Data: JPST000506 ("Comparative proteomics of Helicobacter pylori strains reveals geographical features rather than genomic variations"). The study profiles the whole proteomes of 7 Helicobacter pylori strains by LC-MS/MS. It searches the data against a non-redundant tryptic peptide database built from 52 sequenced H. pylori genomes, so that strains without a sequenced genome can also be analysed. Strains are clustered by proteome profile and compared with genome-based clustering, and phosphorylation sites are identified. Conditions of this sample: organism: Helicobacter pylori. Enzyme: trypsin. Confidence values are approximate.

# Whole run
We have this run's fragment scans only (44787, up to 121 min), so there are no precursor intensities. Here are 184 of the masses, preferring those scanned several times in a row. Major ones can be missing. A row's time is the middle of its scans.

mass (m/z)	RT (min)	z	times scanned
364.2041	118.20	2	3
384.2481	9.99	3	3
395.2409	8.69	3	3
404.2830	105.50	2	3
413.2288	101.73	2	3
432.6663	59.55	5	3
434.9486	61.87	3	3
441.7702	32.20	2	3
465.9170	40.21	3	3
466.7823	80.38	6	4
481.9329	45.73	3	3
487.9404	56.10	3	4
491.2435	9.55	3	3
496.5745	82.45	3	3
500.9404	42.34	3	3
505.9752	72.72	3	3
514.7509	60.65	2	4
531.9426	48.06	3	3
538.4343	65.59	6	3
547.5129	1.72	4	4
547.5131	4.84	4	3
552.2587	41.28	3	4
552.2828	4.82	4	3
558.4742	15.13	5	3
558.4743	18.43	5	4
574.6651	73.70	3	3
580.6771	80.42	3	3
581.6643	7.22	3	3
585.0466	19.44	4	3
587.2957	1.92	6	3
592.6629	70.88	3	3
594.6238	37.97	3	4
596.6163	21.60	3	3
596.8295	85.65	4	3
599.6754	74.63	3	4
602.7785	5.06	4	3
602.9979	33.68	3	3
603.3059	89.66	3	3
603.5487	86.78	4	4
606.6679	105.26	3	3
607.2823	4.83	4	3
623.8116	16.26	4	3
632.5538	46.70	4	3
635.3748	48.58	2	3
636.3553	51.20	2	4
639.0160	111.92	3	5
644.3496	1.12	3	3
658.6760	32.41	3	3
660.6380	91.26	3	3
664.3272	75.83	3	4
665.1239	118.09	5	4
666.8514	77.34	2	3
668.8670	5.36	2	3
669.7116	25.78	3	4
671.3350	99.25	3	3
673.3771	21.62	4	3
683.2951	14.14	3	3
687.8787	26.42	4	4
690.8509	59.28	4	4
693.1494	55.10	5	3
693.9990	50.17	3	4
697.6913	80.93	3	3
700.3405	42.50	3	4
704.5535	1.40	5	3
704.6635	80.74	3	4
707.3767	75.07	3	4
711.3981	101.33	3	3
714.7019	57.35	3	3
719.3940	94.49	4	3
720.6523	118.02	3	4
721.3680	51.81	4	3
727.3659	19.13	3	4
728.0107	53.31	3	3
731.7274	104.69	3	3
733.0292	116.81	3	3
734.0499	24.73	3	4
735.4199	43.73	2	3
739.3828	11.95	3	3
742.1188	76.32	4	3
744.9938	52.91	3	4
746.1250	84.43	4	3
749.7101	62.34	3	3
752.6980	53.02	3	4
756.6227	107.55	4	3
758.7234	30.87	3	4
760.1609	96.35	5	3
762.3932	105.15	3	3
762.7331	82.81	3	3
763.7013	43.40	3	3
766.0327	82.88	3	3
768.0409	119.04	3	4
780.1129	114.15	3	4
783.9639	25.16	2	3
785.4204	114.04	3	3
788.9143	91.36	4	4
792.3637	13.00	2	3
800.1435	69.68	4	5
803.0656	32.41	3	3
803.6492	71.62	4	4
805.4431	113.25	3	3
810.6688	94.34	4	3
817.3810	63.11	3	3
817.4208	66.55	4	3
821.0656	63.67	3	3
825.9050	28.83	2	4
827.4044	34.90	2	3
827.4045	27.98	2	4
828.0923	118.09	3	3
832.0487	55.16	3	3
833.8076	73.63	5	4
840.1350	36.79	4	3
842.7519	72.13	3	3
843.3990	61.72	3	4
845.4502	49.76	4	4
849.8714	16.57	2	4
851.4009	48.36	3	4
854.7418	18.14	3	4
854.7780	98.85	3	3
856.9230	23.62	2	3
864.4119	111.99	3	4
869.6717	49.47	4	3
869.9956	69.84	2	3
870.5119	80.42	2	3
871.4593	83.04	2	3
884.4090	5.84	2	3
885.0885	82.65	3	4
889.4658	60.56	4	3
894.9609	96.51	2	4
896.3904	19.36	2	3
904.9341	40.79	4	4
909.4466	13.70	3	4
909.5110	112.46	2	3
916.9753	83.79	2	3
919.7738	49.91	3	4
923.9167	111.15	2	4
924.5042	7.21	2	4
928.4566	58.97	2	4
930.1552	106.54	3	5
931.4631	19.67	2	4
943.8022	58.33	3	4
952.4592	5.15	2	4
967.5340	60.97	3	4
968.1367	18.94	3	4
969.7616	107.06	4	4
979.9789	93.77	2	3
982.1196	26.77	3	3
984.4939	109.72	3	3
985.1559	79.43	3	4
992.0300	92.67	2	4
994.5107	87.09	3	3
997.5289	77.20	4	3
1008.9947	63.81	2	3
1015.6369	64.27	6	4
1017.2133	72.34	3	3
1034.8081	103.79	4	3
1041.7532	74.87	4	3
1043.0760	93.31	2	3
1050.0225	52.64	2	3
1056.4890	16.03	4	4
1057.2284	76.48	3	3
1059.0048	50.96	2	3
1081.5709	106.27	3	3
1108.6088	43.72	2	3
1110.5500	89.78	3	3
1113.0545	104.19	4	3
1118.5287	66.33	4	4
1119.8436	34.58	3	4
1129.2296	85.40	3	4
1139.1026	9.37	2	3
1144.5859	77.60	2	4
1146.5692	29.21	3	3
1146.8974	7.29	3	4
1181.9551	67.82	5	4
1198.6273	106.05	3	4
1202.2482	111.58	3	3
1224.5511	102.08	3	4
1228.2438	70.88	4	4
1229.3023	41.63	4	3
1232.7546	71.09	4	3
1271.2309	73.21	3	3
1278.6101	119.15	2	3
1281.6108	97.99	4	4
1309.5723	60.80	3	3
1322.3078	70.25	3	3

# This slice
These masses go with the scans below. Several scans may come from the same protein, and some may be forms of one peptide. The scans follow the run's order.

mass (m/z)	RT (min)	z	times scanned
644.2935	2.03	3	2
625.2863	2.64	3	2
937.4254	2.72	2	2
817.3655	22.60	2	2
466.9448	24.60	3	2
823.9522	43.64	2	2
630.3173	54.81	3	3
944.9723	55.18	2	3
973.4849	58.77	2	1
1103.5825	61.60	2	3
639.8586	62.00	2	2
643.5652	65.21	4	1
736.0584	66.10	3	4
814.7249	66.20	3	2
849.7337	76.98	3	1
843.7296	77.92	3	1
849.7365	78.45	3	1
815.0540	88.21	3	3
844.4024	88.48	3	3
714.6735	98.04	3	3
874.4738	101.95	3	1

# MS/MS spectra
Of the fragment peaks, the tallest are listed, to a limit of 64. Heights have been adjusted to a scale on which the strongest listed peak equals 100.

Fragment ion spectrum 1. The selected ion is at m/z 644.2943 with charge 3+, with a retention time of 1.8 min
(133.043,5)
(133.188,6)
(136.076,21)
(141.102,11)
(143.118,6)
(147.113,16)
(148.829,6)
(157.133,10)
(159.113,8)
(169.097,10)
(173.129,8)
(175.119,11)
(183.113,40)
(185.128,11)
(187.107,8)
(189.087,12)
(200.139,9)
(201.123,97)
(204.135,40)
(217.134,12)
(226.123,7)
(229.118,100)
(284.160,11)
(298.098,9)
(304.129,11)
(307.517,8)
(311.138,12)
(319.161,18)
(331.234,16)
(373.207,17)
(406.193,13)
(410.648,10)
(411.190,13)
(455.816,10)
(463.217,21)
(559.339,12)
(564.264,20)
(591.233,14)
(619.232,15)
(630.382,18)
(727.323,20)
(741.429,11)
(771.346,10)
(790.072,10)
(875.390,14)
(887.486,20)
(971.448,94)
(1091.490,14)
Possible identities:
1. IDISSFC(+57.02)HPFYTGSDK(+57.02) (prob. 60%)
2. IDISSFC(+57.02)HPFYTGSD(+57.02)K (prob. 15%)
The site of the modification is ambiguous.
Peak labels (best match): 133.043 is immonium C(cam), 136.076 is immonium Y, 187.107 is y1-17, 201.123 is a2, 204.135 is y1, 229.118 is b2, 298.098 is internal-C(+57.02)H, 311.138 is internal-FY, 319.161 is y2, 406.193 is y3, 463.217 is y4, 564.264 is y5, 727.323 is y6, 971.448 is y8, 1091.490 is y9-17

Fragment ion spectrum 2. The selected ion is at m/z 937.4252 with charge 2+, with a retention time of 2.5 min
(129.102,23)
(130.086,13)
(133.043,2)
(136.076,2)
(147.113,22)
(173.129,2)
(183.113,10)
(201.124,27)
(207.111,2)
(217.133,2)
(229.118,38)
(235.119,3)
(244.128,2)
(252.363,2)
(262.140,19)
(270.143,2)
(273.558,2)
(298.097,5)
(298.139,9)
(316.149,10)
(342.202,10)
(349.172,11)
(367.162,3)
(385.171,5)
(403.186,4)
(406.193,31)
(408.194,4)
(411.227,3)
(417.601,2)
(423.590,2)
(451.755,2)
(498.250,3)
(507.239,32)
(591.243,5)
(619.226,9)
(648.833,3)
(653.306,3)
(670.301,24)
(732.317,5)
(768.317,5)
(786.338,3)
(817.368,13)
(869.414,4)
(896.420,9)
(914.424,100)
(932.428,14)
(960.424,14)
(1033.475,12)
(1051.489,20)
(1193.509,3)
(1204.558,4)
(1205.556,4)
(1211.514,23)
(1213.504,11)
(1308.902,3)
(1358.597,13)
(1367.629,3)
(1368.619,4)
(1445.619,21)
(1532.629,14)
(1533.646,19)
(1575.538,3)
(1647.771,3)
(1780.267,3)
Possible identities:
1. IDISSFC(+57.02)HPFYTGSDK (prob. 99%)
Peak labels: 129.102 is y1-18, 130.086 is y1-17, 133.043 is immonium C(cam), 136.076 is immonium Y, 147.113 is y1, 201.124 is a2, 229.118 is b2, 235.119 is internal-HP, 244.128 is y2-18, 262.140 is y2, 298.097 is internal-C(+57.02)H, 298.139 is internal-DIS-18, 316.149 is internal-DIS, 342.202 is b3, 349.172 is y3, 406.193 is y4, 408.194 is internal-PFY, 411.227 is b4-18, 498.250 is b5-18, 507.239 is y5, 670.301 is y6, 817.368 is y7, 896.420 is y8-18, 914.424 is y8, 932.428 is a8, 960.424 is b8, 1033.475 is y9-18, 1051.489 is y9, 1193.509 is y10-18, 1204.558 is b10, 1205.556 is b10 isotope, 1211.514 is y10, 1358.597 is y11, 1367.629 is b11, 1445.619 is y12, 1532.629 is y13

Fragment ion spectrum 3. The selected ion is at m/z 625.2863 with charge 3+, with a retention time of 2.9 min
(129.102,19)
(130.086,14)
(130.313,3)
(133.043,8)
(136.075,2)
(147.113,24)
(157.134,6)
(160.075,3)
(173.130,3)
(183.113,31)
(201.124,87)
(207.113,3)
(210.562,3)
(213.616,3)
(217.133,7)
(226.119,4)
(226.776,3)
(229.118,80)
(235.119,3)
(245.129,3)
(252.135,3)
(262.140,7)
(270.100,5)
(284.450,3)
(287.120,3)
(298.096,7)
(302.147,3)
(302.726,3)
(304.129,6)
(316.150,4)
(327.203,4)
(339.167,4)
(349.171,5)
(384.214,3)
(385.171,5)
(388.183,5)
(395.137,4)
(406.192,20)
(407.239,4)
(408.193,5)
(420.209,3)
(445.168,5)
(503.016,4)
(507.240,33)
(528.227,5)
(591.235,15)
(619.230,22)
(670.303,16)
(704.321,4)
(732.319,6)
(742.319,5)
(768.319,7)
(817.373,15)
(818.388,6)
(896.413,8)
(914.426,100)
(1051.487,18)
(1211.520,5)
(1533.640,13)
The same neutral mass as scan 2, at another charge and at about the same time. Recurring here: that scan's y3, y4, y5, y6, y7, y8, y9 and y10.
Possible identities:
1. IDISSFC(+57.02)HPFYTGSDK (prob. 99%)
Peak labels: 129.102 is y1-18, 130.086 is y1-17, 133.043 is immonium C(cam), 136.075 is immonium Y, 147.113 is y1, 201.124 is a2, 217.133 is internal-PF-28, 229.118 is b2, 235.119 is internal-HP, 245.129 is internal-PF, 262.140 is y2, 270.100 is internal-C(+57.02)H-28, 298.096 is internal-C(+57.02)H, 316.150 is internal-DIS, 349.171 is y3, 388.183 is y4-18, 395.137 is internal-SFC(+57.02), 406.192 is y4, 408.193 is internal-PFY, 445.168 is internal-FC(+57.02)H, 507.240 is y5, 670.303 is y6, 817.373 is y7, 896.413 is y8-18, 914.426 is y8, 1051.487 is y9, 1211.520 is y10

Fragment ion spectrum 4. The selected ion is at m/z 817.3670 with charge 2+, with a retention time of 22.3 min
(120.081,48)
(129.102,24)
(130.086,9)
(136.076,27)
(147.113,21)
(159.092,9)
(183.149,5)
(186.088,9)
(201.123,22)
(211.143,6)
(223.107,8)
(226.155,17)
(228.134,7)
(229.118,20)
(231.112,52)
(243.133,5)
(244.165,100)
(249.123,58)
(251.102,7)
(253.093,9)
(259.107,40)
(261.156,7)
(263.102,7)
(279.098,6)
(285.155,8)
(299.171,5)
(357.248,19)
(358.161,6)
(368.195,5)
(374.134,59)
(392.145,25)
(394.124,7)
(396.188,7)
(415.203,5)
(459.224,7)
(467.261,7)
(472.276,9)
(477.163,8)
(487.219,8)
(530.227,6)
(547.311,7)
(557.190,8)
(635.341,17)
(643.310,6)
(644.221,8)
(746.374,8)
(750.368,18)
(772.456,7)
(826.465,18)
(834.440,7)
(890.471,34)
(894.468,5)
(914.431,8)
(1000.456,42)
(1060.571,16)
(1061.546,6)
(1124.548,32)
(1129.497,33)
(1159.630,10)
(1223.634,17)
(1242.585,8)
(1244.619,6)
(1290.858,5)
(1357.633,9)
Possible identities:
1. EFDLESYDYDLPK (prob. 99%)
Peak labels: 120.081 is immonium F, 129.102 is y1-18, 130.086 is y1-17, 136.076 is immonium Y, 147.113 is y1, 183.149 is internal-LP-28, 201.123 is internal-DL-28, 211.143 is internal-LP, 223.107 is internal-SY-28, 226.155 is y2-18, 229.118 is internal-DL, 243.133 is internal-LE, 244.165 is y2, 249.123 is a2, 251.102 is internal-SY, 259.107 is b2-18, 263.102 is internal-FD, 279.098 is internal-YD, 357.248 is y3, 358.161 is internal-DLE, 374.134 is b3-18, 392.145 is b3, 394.124 is internal-DYD, 472.276 is y4, 487.219 is b4-18, 557.190 is internal-YDYD, 635.341 is y5, 750.368 is y6, 1000.456 is y8, 1129.497 is y9, 1242.585 is y10, 1357.633 is y11

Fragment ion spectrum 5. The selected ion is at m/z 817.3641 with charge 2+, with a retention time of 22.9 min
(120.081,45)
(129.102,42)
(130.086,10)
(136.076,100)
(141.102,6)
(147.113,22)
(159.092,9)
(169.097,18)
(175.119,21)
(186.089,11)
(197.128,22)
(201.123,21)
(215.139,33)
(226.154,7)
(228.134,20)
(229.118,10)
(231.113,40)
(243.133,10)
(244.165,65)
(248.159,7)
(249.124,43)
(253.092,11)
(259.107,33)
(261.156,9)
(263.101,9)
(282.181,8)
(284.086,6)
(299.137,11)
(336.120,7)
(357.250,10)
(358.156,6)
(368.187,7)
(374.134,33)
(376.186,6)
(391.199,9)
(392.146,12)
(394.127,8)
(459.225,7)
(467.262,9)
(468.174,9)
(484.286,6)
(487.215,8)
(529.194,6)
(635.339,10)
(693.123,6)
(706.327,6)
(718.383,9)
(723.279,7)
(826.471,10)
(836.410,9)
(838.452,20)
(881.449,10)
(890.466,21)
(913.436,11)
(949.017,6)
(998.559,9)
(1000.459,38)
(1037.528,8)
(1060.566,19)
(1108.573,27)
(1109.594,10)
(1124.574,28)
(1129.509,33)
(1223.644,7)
Same precursor as scan 4. Recurring here: that scan's b3, y1, y2, y3, y5, y8 and y9.
Possible identities:
1. EFDLESYDYDLPK (prob. 99%)
Peak labels: 120.081 is immonium F, 129.102 is y1-18, 130.086 is y1-17, 136.076 is immonium Y, 147.113 is y1, 201.123 is internal-DL-28, 215.139 is internal-LE-28, 226.154 is y2-18, 229.118 is internal-DL, 243.133 is internal-LE, 244.165 is y2, 249.124 is a2, 259.107 is b2-18, 263.101 is internal-FD, 357.250 is y3, 374.134 is b3-18, 376.186 is internal-FDL, 392.146 is b3, 394.127 is internal-DYD, 487.215 is b4-18, 529.194 is internal-SYDY, 635.339 is y5, 913.436 is y7, 1000.459 is y8, 1129.509 is y9

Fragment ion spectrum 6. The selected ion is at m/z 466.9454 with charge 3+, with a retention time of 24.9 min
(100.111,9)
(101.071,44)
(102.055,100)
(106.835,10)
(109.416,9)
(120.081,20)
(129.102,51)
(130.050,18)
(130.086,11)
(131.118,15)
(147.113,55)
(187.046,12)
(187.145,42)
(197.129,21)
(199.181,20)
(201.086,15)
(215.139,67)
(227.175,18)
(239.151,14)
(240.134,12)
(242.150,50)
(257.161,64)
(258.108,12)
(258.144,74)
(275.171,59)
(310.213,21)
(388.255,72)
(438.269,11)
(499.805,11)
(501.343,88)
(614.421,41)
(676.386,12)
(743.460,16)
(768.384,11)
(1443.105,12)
Possible identities:
1. LTLQEAEILIQK (prob. 99%)
Peak labels: 101.071 is immonium Q, 102.055 is immonium E, 129.102 is y1-18, 130.086 is y1-17, 147.113 is y1, 187.145 is a2, 197.129 is b2-18, 199.181 is internal-IL-28, 201.086 is internal-EA, 215.139 is b2, 227.175 is internal-IL, 242.150 is internal-LQ, 257.161 is y2-18, 258.108 is internal-QE, 258.144 is y2-17, 275.171 is y2, 310.213 is b3-18, 388.255 is y3, 438.269 is b4-18, 501.343 is y4, 614.421 is y5, 743.460 is y6, 768.384 is b7-17

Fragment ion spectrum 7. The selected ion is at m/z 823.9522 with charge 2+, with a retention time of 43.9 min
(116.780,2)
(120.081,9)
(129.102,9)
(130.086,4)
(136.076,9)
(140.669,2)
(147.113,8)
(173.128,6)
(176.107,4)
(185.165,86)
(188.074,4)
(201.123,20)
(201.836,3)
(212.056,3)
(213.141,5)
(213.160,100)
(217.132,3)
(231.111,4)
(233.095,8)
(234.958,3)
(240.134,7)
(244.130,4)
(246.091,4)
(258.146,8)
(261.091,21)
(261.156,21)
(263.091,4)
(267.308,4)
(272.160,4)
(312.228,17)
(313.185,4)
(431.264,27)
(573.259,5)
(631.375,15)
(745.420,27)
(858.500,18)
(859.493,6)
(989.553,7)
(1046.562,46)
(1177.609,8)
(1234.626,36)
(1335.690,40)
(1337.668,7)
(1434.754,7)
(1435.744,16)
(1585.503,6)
Possible identities:
1. IVVTGMGMINSLGLNK (prob. 99%)
Peak labels: 129.102 is y1-18, 130.086 is y1-17, 147.113 is y1, 173.128 is internal-VT-28, 185.165 is a2, 201.123 is internal-VT, 213.160 is b2, 240.134 is internal-VTG-18, 244.130 is y2-17, 246.091 is internal-GMG, 258.146 is internal-VTG, 261.156 is y2, 312.228 is b3, 431.264 is y4, 631.375 is y6, 745.420 is y7, 858.500 is y8, 989.553 is y9, 1046.562 is y10, 1177.609 is y11, 1234.626 is y12, 1335.690 is y13, 1434.754 is y14

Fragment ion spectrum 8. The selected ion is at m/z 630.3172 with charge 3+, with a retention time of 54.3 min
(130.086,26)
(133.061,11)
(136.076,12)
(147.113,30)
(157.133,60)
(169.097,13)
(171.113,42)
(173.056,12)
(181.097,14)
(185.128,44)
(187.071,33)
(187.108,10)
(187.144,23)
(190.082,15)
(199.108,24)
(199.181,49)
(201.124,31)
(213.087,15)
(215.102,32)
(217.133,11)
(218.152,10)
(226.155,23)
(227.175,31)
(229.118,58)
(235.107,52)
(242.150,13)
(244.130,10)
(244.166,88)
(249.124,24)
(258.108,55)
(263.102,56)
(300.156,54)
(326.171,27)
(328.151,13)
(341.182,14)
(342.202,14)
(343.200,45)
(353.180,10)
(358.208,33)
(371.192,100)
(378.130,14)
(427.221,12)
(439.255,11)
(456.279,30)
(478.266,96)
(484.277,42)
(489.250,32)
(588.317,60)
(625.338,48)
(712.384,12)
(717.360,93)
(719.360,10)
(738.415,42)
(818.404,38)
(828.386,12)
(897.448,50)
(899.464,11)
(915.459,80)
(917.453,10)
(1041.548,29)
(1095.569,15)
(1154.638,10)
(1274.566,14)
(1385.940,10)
Possible identities:
1. IAGEITDFDPIEVMNPK (prob. 99%)
Peak labels: 130.086 is y1-17, 147.113 is y1, 157.133 is a2, 185.128 is b2, 226.155 is y2-18, 242.150 is b3, 244.166 is y2, 258.108 is internal-AGE, 300.156 is internal-GEI, 326.171 is internal-DPI, 341.182 is y3-17, 342.202 is internal-IEV, 343.200 is a4, 353.180 is b4-18, 358.208 is y3, 371.192 is b4, 378.130 is internal-DFD, 439.255 is internal-PIEV, 456.279 is a5, 484.277 is b5, 489.250 is y4, 588.317 is y5, 717.360 is y6

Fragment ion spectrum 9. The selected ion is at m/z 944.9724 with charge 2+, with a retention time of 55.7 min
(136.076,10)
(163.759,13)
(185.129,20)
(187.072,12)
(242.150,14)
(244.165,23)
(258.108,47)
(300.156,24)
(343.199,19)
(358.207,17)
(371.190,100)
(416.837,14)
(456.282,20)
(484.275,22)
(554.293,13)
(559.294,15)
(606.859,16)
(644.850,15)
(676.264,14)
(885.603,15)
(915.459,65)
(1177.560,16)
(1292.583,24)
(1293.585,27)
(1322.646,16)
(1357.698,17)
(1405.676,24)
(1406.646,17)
Same neutral mass as scan 8, at another charge. The peaks in common include scan 8's b2, b3, b4, b5, y2 and y3.
Possible identities:
1. IAGEITDFDPIEVMNPK (prob. 90%)
Peak labels: 185.129 is b2, 242.150 is b3, 244.165 is y2, 258.108 is internal-AGE, 300.156 is internal-GEI, 343.199 is a4, 358.207 is y3, 371.190 is b4, 456.282 is a5, 484.275 is b5, 1405.676 is y12

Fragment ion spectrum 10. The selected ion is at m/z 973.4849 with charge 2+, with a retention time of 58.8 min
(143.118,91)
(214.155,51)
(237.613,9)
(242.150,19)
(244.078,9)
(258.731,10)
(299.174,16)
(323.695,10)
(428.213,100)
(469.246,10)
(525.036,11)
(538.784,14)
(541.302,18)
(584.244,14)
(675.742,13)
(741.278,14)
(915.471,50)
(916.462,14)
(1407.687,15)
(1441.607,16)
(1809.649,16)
Possible identities:
1. (+57.02)-IAGEITDFDPIEVMNPK (prob. 40%)
Peak labels: 143.118 is a1, 214.155 is a2, 242.150 is b2, 299.174 is b3, 428.213 is b4, 541.302 is b5

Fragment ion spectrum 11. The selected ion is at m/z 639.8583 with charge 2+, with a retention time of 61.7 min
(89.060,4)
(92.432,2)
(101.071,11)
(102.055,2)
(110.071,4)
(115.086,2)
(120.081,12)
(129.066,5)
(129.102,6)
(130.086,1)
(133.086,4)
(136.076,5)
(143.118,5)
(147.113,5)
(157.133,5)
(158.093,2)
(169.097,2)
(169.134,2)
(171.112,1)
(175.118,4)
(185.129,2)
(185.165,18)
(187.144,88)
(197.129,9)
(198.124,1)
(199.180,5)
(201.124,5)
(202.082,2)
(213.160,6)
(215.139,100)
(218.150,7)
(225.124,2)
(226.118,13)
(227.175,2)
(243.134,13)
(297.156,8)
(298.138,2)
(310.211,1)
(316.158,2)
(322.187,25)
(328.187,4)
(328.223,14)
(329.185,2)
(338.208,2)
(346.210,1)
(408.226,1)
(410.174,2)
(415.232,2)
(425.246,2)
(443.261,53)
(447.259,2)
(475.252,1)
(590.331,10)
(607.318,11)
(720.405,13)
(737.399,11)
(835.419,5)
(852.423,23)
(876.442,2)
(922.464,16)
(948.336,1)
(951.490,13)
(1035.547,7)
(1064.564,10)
Possible identities:
1. TLLVDFFPQAK (prob. 99%)
Peak labels: 101.071 is immonium Q, 120.081 is immonium F, 129.102 is y1-18, 130.086 is y1-17, 147.113 is y1, 185.165 is internal-LV-28, 187.144 is a2, 197.129 is b2-18, 198.124 is internal-PQ-28, 199.180 is internal-LL-28, 201.124 is y2-17, 213.160 is internal-LV, 215.139 is b2, 218.150 is y2, 226.118 is internal-PQ, 227.175 is internal-LL, 297.156 is internal-PQA, 310.211 is b3-18, 328.187 is internal-LVD, 328.223 is b3, 329.185 is y3-17, 346.210 is y3, 410.174 is internal-DFF, 443.261 is y4, 475.252 is internal-LVDF, 590.331 is y5, 737.399 is y6, 852.423 is y7, 951.490 is y8
Likely also present: EILSDLGLDFR (2+), giving 175.118 is y1, 243.134 is b2, 322.187 is y2, 607.318 is y5, 720.405 is y6, 922.464 is y8, 1035.547 is y9

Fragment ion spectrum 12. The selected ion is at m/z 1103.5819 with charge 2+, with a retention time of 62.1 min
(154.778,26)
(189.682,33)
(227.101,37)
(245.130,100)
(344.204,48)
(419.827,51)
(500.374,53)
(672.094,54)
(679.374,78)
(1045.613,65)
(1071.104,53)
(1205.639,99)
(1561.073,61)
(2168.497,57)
Possible identities:
1. MLVVGAESTIC(+57.02)PVGIGGFASIK (prob. 60%)
Peak labels: 245.130 is b2, 344.204 is b3, 679.374 is y7, 1045.613 is y11, 1205.639 is y12

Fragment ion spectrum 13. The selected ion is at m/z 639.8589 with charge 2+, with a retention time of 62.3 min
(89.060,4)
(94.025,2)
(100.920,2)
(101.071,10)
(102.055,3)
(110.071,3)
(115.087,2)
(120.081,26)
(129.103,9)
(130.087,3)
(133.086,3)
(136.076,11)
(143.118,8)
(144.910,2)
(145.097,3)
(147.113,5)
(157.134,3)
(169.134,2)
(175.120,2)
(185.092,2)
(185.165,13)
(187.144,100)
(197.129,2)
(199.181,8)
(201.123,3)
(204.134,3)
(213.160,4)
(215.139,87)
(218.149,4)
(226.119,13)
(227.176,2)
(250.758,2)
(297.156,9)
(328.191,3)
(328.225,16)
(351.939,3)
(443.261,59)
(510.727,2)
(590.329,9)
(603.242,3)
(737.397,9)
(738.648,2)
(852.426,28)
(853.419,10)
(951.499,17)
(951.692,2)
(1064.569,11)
Same precursor as scan 11. Recurring here: scan 11's b3, y1, y2, y4, y5, y6, y7 and y8.
Possible identities:
1. TLLVDFFPQAK (prob. 99%)
Peak labels: 101.071 is immonium Q, 120.081 is immonium F, 129.103 is y1-18, 130.087 is y1-17, 147.113 is y1, 185.165 is internal-LV-28, 187.144 is a2, 197.129 is b2-18, 199.181 is internal-LL-28, 201.123 is y2-17, 213.160 is internal-LV, 215.139 is b2, 218.149 is y2, 226.119 is internal-PQ, 227.176 is internal-LL, 297.156 is internal-PQA, 328.225 is b3, 443.261 is y4, 590.329 is y5, 737.397 is y6, 852.426 is y7, 951.499 is y8, 1064.569 is y9

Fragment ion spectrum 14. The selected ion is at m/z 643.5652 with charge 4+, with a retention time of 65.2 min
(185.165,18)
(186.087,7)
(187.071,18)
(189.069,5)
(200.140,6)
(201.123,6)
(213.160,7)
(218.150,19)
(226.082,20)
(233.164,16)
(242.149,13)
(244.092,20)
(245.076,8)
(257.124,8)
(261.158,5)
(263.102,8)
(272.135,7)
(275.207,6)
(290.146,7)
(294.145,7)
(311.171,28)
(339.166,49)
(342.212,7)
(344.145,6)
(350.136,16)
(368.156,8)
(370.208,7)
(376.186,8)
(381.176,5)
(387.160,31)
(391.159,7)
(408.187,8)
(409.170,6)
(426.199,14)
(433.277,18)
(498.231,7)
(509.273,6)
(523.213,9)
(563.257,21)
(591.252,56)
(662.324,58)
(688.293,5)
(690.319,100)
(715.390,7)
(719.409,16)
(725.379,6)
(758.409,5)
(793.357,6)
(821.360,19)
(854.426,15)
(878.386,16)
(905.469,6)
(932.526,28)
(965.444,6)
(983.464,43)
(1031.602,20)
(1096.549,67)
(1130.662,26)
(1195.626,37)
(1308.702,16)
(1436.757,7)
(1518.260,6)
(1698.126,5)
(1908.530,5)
Possible identities:
1. DRN(+0.98)GFVMGEGAGALVLEEYESAKK (prob. 98%)
Peak labels: 185.165 is internal-LV-28, 186.087 is internal-GAG, 187.071 is internal-GE, 189.069 is internal-MG, 200.140 is internal-AK, 213.160 is internal-LV, 226.082 is internal-GEG-18, 242.149 is internal-GAL, 244.092 is internal-GEG, 257.124 is internal-GAGA, 272.135 is b2, 275.207 is y2, 387.160 is b3, 433.277 is y4, 563.257 is a5, 591.252 is b5, 662.324 is a6, 690.319 is b6, 725.379 is y6, 821.360 is b7, 854.426 is y7, 878.386 is b8, 965.444 is y8-18, 983.464 is y8, 1096.549 is y9, 1195.626 is y10, 1308.702 is y11, 1436.757 is y13

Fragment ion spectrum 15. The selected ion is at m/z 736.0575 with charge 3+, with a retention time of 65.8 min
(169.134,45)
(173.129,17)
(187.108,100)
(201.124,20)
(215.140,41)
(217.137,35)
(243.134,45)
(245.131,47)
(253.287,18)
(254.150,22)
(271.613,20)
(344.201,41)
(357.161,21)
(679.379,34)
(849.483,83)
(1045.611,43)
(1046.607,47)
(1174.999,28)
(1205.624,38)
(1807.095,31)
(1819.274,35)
Possible identities:
1. MLVVGAESTIC(+57.02)PVGIGGFASIK (prob. 90%)
Peak labels: 201.124 is y4-17(2+), 215.140 is internal-TI, 217.137 is a2, 245.131 is b2, 254.150 is internal-PVG, 344.201 is b3, 357.161 is internal-C(+57.02)PV, 679.379 is y7, 849.483 is y9, 1045.611 is y11, 1046.607 is y11 isotope, 1205.624 is y12

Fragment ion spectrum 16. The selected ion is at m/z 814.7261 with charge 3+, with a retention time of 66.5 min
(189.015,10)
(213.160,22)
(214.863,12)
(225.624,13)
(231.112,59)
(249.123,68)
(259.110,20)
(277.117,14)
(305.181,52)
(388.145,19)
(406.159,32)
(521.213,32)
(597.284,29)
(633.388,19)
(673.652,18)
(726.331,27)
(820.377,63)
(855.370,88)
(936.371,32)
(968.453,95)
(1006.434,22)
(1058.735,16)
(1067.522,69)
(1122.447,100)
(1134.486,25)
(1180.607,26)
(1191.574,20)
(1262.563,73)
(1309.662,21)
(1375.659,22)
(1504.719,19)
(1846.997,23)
Possible identities:
1. DRNGFVMGEGAGALVLEEYESAK (prob. 90%)
Peak labels: 213.160 is internal-LV, 305.181 is y3, 597.284 is y5, 726.331 is y6, 820.377 is b7, 855.370 is y7, 968.453 is y8, 1006.434 is b9, 1067.522 is y9, 1134.486 is b11, 1180.607 is y10, 1262.563 is b13, 1375.659 is b14

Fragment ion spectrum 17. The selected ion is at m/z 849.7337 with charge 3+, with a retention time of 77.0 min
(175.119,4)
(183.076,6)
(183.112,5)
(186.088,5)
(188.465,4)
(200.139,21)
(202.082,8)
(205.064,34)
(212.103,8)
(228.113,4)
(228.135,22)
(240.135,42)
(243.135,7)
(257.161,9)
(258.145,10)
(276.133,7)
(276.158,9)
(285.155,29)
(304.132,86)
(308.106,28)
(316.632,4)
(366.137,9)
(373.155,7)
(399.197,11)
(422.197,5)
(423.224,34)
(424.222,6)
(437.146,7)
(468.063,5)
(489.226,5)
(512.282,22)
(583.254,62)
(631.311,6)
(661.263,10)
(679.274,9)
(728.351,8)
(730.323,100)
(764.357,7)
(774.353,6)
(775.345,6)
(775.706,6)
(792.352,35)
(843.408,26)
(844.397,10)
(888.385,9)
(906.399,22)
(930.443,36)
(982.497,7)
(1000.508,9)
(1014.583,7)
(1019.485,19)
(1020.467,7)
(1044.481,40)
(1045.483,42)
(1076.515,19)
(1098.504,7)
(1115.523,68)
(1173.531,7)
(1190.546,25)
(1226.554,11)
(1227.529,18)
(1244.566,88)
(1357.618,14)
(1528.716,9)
Possible identities:
1. M(+15.99)GVSSGSGIGGLGNIEANSIFC(+57.02)FEK (prob. 99%)
Peak labels: 186.088 is internal-AN, 200.139 is internal-NI-28, 202.082 is internal-NS, 205.064 is b2, 228.135 is internal-NI, 240.135 is b3-64, 243.135 is internal-IE, 258.145 is y2-18, 276.133 is a3, 276.158 is y2, 285.155 is internal-LGN, 304.132 is b3, 308.106 is internal-FC(+57.02), 373.155 is b4-18, 423.224 is y3, 437.146 is internal-C(+57.02)FE, 583.254 is y4, 661.263 is b8-18, 679.274 is b8, 730.323 is y5, 764.357 is a9, 774.353 is b9-18, 792.352 is b9, 843.408 is y6, 888.385 is b11-18, 906.399 is b11, 930.443 is y7, 1019.485 is b12, 1044.481 is y8, 1045.483 is y8 isotope, 1076.515 is b13, 1098.504 is y9-17, 1115.523 is y9, 1173.531 is b14-17, 1190.546 is b14, 1226.554 is y10-18, 1227.529 is y10-17, 1244.566 is y10, 1528.716 is y13

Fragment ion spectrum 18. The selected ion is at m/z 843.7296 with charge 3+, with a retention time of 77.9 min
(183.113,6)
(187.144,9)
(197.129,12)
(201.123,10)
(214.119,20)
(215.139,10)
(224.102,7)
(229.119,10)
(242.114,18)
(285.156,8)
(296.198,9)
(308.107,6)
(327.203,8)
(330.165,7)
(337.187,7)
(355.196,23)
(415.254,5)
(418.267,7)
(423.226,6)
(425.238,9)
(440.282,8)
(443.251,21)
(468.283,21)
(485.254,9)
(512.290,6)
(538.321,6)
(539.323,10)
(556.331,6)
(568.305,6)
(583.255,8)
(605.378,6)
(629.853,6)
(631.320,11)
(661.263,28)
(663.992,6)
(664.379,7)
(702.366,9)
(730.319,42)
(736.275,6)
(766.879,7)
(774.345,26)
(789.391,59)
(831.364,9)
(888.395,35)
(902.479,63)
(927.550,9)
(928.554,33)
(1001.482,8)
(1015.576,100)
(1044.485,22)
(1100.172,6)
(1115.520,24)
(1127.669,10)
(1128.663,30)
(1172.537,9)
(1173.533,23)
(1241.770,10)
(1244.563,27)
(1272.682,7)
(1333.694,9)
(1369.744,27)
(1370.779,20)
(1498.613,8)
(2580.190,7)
Possible identities:
1. M(+15.99)GVS(-18.01)SGSGIGGLGNIEANSIFC(+57.02)FEK (prob. 30%)
2. M(+15.99)GVSS(-18.01)GSGIGGLGNIEANSIFC(+57.02)FEK (prob. 30%)
3. M(+15.99)GVSSGS(-18.01)GIGGLGNIEANSIFC(+57.02)FEK (prob. 30%)
The site of the modification is ambiguous.
Peak labels (best match): 285.156 is internal-LGN, 423.226 is y3, 583.255 is y4, 661.263 is b8, 730.319 is y5, 774.345 is b9, 831.364 is b10, 888.395 is b11, 1001.482 is b12, 1044.485 is y8, 1115.520 is y9, 1172.537 is b14, 1244.563 is y10

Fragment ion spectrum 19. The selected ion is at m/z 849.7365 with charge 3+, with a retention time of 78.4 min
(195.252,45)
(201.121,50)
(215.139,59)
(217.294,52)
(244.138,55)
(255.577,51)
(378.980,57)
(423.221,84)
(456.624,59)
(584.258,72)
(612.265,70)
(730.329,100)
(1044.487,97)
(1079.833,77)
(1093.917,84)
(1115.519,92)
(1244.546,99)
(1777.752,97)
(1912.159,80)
Same precursor as scan 17. Recurring here: that scan's y3, y5, y8, y9 and y10.
Possible identities:
1. M(+15.99)GVSSGSGIGGLGNIEANSIFC(+57.02)FEK (prob. 60%)
Peak labels: 423.221 is y3, 730.329 is y5, 1044.487 is y8, 1115.519 is y9, 1244.546 is y10

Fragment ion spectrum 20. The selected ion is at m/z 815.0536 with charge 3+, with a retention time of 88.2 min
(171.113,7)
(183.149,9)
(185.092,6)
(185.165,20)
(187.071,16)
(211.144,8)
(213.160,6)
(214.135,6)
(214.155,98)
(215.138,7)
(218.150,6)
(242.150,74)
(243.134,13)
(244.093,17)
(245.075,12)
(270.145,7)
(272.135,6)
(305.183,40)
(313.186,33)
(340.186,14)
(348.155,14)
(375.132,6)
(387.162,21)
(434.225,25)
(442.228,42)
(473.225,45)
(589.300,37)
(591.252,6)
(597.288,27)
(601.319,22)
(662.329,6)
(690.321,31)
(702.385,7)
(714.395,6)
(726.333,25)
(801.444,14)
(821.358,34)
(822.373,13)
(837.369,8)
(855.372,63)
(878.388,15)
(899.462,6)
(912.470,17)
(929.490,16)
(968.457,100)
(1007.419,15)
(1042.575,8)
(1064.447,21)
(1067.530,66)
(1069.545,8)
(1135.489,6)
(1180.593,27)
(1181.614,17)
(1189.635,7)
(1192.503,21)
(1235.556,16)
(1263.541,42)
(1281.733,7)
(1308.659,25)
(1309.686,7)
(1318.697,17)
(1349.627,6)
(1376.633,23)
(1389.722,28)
Relative to scan 16, this peptide measures about 0.98 Da heavier. Shared peaks include that scan's y3, y5, y6, y7, y8, y9 and y10. Moved by the same mass: scan 16's b7 to 821.358, b9 to 1007.419, b11 to 1135.489, b13 to 1263.541, b14 to 1376.633.
Possible identities:
1. DRN(+0.98)GFVMGEGAGALVLEEYESAK (prob. 98%)
Peak labels: 185.165 is internal-LV-28, 187.071 is internal-GE, 213.160 is internal-LV, 215.138 is internal-LE-28, 218.150 is y2, 242.150 is internal-GAL, 243.134 is internal-LE, 244.093 is internal-GEG, 272.135 is b2, 305.183 is y3, 313.186 is internal-AGAL, 375.132 is internal-MGEG, 387.162 is b3, 434.225 is y4, 591.252 is b5, 597.288 is y5, 662.329 is a6, 690.321 is b6, 726.333 is y6, 821.358 is b7, 837.369 is y7-18, 855.372 is y7, 878.388 is b8, 968.457 is y8, 1007.419 is b9, 1064.447 is b10, 1067.530 is y9, 1135.489 is b11, 1180.593 is y10, 1192.503 is b12, 1263.541 is b13, 1308.659 is y12, 1376.633 is b14

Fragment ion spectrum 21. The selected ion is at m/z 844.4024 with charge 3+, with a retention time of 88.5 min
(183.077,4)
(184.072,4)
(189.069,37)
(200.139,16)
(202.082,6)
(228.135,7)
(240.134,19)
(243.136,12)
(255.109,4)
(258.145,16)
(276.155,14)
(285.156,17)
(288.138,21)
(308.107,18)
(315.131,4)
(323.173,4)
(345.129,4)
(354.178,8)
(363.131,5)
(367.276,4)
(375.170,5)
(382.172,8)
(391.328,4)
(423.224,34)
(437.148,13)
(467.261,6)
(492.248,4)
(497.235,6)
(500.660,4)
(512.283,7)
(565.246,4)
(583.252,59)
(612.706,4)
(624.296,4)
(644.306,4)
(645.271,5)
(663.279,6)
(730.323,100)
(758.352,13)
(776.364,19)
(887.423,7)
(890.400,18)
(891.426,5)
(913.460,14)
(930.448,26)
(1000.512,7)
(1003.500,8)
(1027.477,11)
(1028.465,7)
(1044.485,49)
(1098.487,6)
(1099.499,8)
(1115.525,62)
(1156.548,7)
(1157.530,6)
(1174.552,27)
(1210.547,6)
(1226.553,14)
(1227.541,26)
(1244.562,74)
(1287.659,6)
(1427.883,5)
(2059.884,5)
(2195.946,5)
Compared with scan 17, this peptide measures about 15.99 Da lighter. The peaks in common include that scan's y2, y3, y4, y5, y7, y8, y9 and y10. Moved by the same mass: that scan's b2 to 189.069, b3 to 288.138, b8 to 663.279, b9 to 776.364, b11 to 890.400.
Possible identities:
1. MGVSSGSGIGGLGNIEANSIFC(+57.02)FEK (prob. 99%)
Peak labels: 184.072 is internal-NS-18, 189.069 is b2, 200.139 is internal-NI-28, 202.082 is internal-NS, 228.135 is internal-NI, 243.136 is internal-IE, 258.145 is y2-18, 276.155 is y2, 285.156 is internal-LGN, 288.138 is b3, 308.107 is internal-FC(+57.02), 315.131 is internal-EAN, 375.170 is b4, 423.224 is y3, 437.148 is internal-C(+57.02)FE, 565.246 is y4-18, 583.252 is y4, 645.271 is b8-18, 663.279 is b8, 730.323 is y5, 758.352 is b9-18, 776.364 is b9, 890.400 is b11, 930.448 is y7, 1003.500 is b12, 1044.485 is y8, 1098.487 is y9-17, 1115.525 is y9, 1156.548 is b14-18, 1157.530 is b14-17, 1174.552 is b14, 1226.553 is y10-18, 1227.541 is y10-17, 1244.562 is y10

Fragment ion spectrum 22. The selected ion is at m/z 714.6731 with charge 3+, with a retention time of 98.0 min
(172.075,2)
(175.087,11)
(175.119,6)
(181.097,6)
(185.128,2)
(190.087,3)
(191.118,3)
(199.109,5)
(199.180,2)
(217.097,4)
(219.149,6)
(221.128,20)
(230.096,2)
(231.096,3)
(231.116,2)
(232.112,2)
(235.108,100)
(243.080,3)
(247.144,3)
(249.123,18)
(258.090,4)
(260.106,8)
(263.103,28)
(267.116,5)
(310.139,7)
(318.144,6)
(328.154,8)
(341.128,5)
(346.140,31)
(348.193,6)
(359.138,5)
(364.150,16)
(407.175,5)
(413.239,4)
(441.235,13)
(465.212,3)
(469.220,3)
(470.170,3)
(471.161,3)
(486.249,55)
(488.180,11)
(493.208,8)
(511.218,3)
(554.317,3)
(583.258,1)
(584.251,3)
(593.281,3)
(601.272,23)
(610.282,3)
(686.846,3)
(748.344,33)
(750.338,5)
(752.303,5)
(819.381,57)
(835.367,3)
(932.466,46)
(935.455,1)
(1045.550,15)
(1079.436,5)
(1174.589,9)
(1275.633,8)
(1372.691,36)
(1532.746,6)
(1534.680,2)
Possible identities: not identified

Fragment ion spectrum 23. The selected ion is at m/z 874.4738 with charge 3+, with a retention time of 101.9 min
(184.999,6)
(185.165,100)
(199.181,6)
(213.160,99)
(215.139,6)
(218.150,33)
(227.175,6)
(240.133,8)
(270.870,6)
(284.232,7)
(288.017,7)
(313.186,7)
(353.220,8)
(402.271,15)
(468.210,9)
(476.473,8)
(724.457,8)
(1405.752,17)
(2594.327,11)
Possible identities:
1. IVVTGMGMINSLGLNKEDSFLAIAK (prob. 60%)
Peak labels: 185.165 is a2, 213.160 is b2, 218.150 is y2, 284.232 is a3, 402.271 is y4, 1405.752 is y13

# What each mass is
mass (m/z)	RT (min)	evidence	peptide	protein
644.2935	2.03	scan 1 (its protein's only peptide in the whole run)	IDISSFC(+57.02)HPFYTGSDK(+57.02) (uncertain)	rpmE, if the peptide is right (rests on one peptide)
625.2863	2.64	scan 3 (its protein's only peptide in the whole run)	IDISSFC(+57.02)HPFYTGSDK	rpmE (rests on one peptide)
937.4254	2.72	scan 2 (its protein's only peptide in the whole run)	IDISSFC(+57.02)HPFYTGSDK	rpmE (rests on one peptide)
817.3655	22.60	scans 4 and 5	EFDLESYDYDLPK	queA
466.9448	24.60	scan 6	LTLQEAEILIQK	Uncharacterized protein (A0A083YG95)
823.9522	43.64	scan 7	IVVTGMGMINSLGLNK	3-oxoacyl-[acyl-carrier-protein] synthase 2 (A0ABD4B6A9)
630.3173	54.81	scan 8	IAGEITDFDPIEVMNPK	a variant or close relative of 3-oxoacyl-[acyl-carrier-protein] synthase 2 (A0ABD4B6A9)
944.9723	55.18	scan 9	IAGEITDFDPIEVMNPK	a variant or close relative of 3-oxoacyl-[acyl-carrier-protein] synthase 2 (A0ABD4B6A9)
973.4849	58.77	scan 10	(+57.02)-IAGEITDFDPIEVMNPK (only a guess)	a variant or close relative of 3-oxoacyl-[acyl-carrier-protein] synthase 2 (A0ABD4B6A9), if the peptide is right
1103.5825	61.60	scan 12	MLVVGAESTIC(+57.02)PVGIGGFASIK (uncertain)	3-oxoacyl-[acyl-carrier-protein] synthase 2 (A0ABD4B6A9), if the peptide is right
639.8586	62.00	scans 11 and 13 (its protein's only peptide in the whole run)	TLLVDFFPQAK	Mechanosensitive ion channel family protein (A0AAE7AP32) (rests on one peptide)
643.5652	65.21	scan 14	DRN(+0.98)GFVMGEGAGALVLEEYESAKK	3-oxoacyl-[acyl-carrier-protein] synthase 2 (A0ABD4B6A9)
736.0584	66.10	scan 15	MLVVGAESTIC(+57.02)PVGIGGFASIK	3-oxoacyl-[acyl-carrier-protein] synthase 2 (A0ABD4B6A9)
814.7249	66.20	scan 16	DRNGFVMGEGAGALVLEEYESAK	3-oxoacyl-[acyl-carrier-protein] synthase 2 (A0ABD4B6A9)
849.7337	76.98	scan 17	M(+15.99)GVSSGSGIGGLGNIEANSIFC(+57.02)FEK	3-oxoacyl-[acyl-carrier-protein] synthase 2 (A0ABD4B6A9)
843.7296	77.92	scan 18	M(+15.99)GVS(-18.01)SGSGIGGLGNIEANSIFC(+57.02)FEK (site uncertain)	3-oxoacyl-[acyl-carrier-protein] synthase 2 (A0ABD4B6A9)
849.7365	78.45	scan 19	M(+15.99)GVSSGSGIGGLGNIEANSIFC(+57.02)FEK (uncertain)	3-oxoacyl-[acyl-carrier-protein] synthase 2 (A0ABD4B6A9), if the peptide is right
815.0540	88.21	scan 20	DRN(+0.98)GFVMGEGAGALVLEEYESAK	3-oxoacyl-[acyl-carrier-protein] synthase 2 (A0ABD4B6A9)
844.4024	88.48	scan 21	MGVSSGSGIGGLGNIEANSIFC(+57.02)FEK	3-oxoacyl-[acyl-carrier-protein] synthase 2 (A0ABD4B6A9)
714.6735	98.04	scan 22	unknown	-
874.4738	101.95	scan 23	IVVTGMGMINSLGLNKEDSFLAIAK (uncertain)	3-oxoacyl-[acyl-carrier-protein] synthase 2 (A0ABD4B6A9), if the peptide is right

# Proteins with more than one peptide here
- Scans 7, 8, 9, 14, 15, 16, 17, 18, 20 and 21: 6 peptides of 3-oxoacyl-[acyl-carrier-protein] synthase 2 (AM496_03535, A0ABD4B6A9) or of its close relatives. Scans 10, 12, 19 and 23 may belong here too.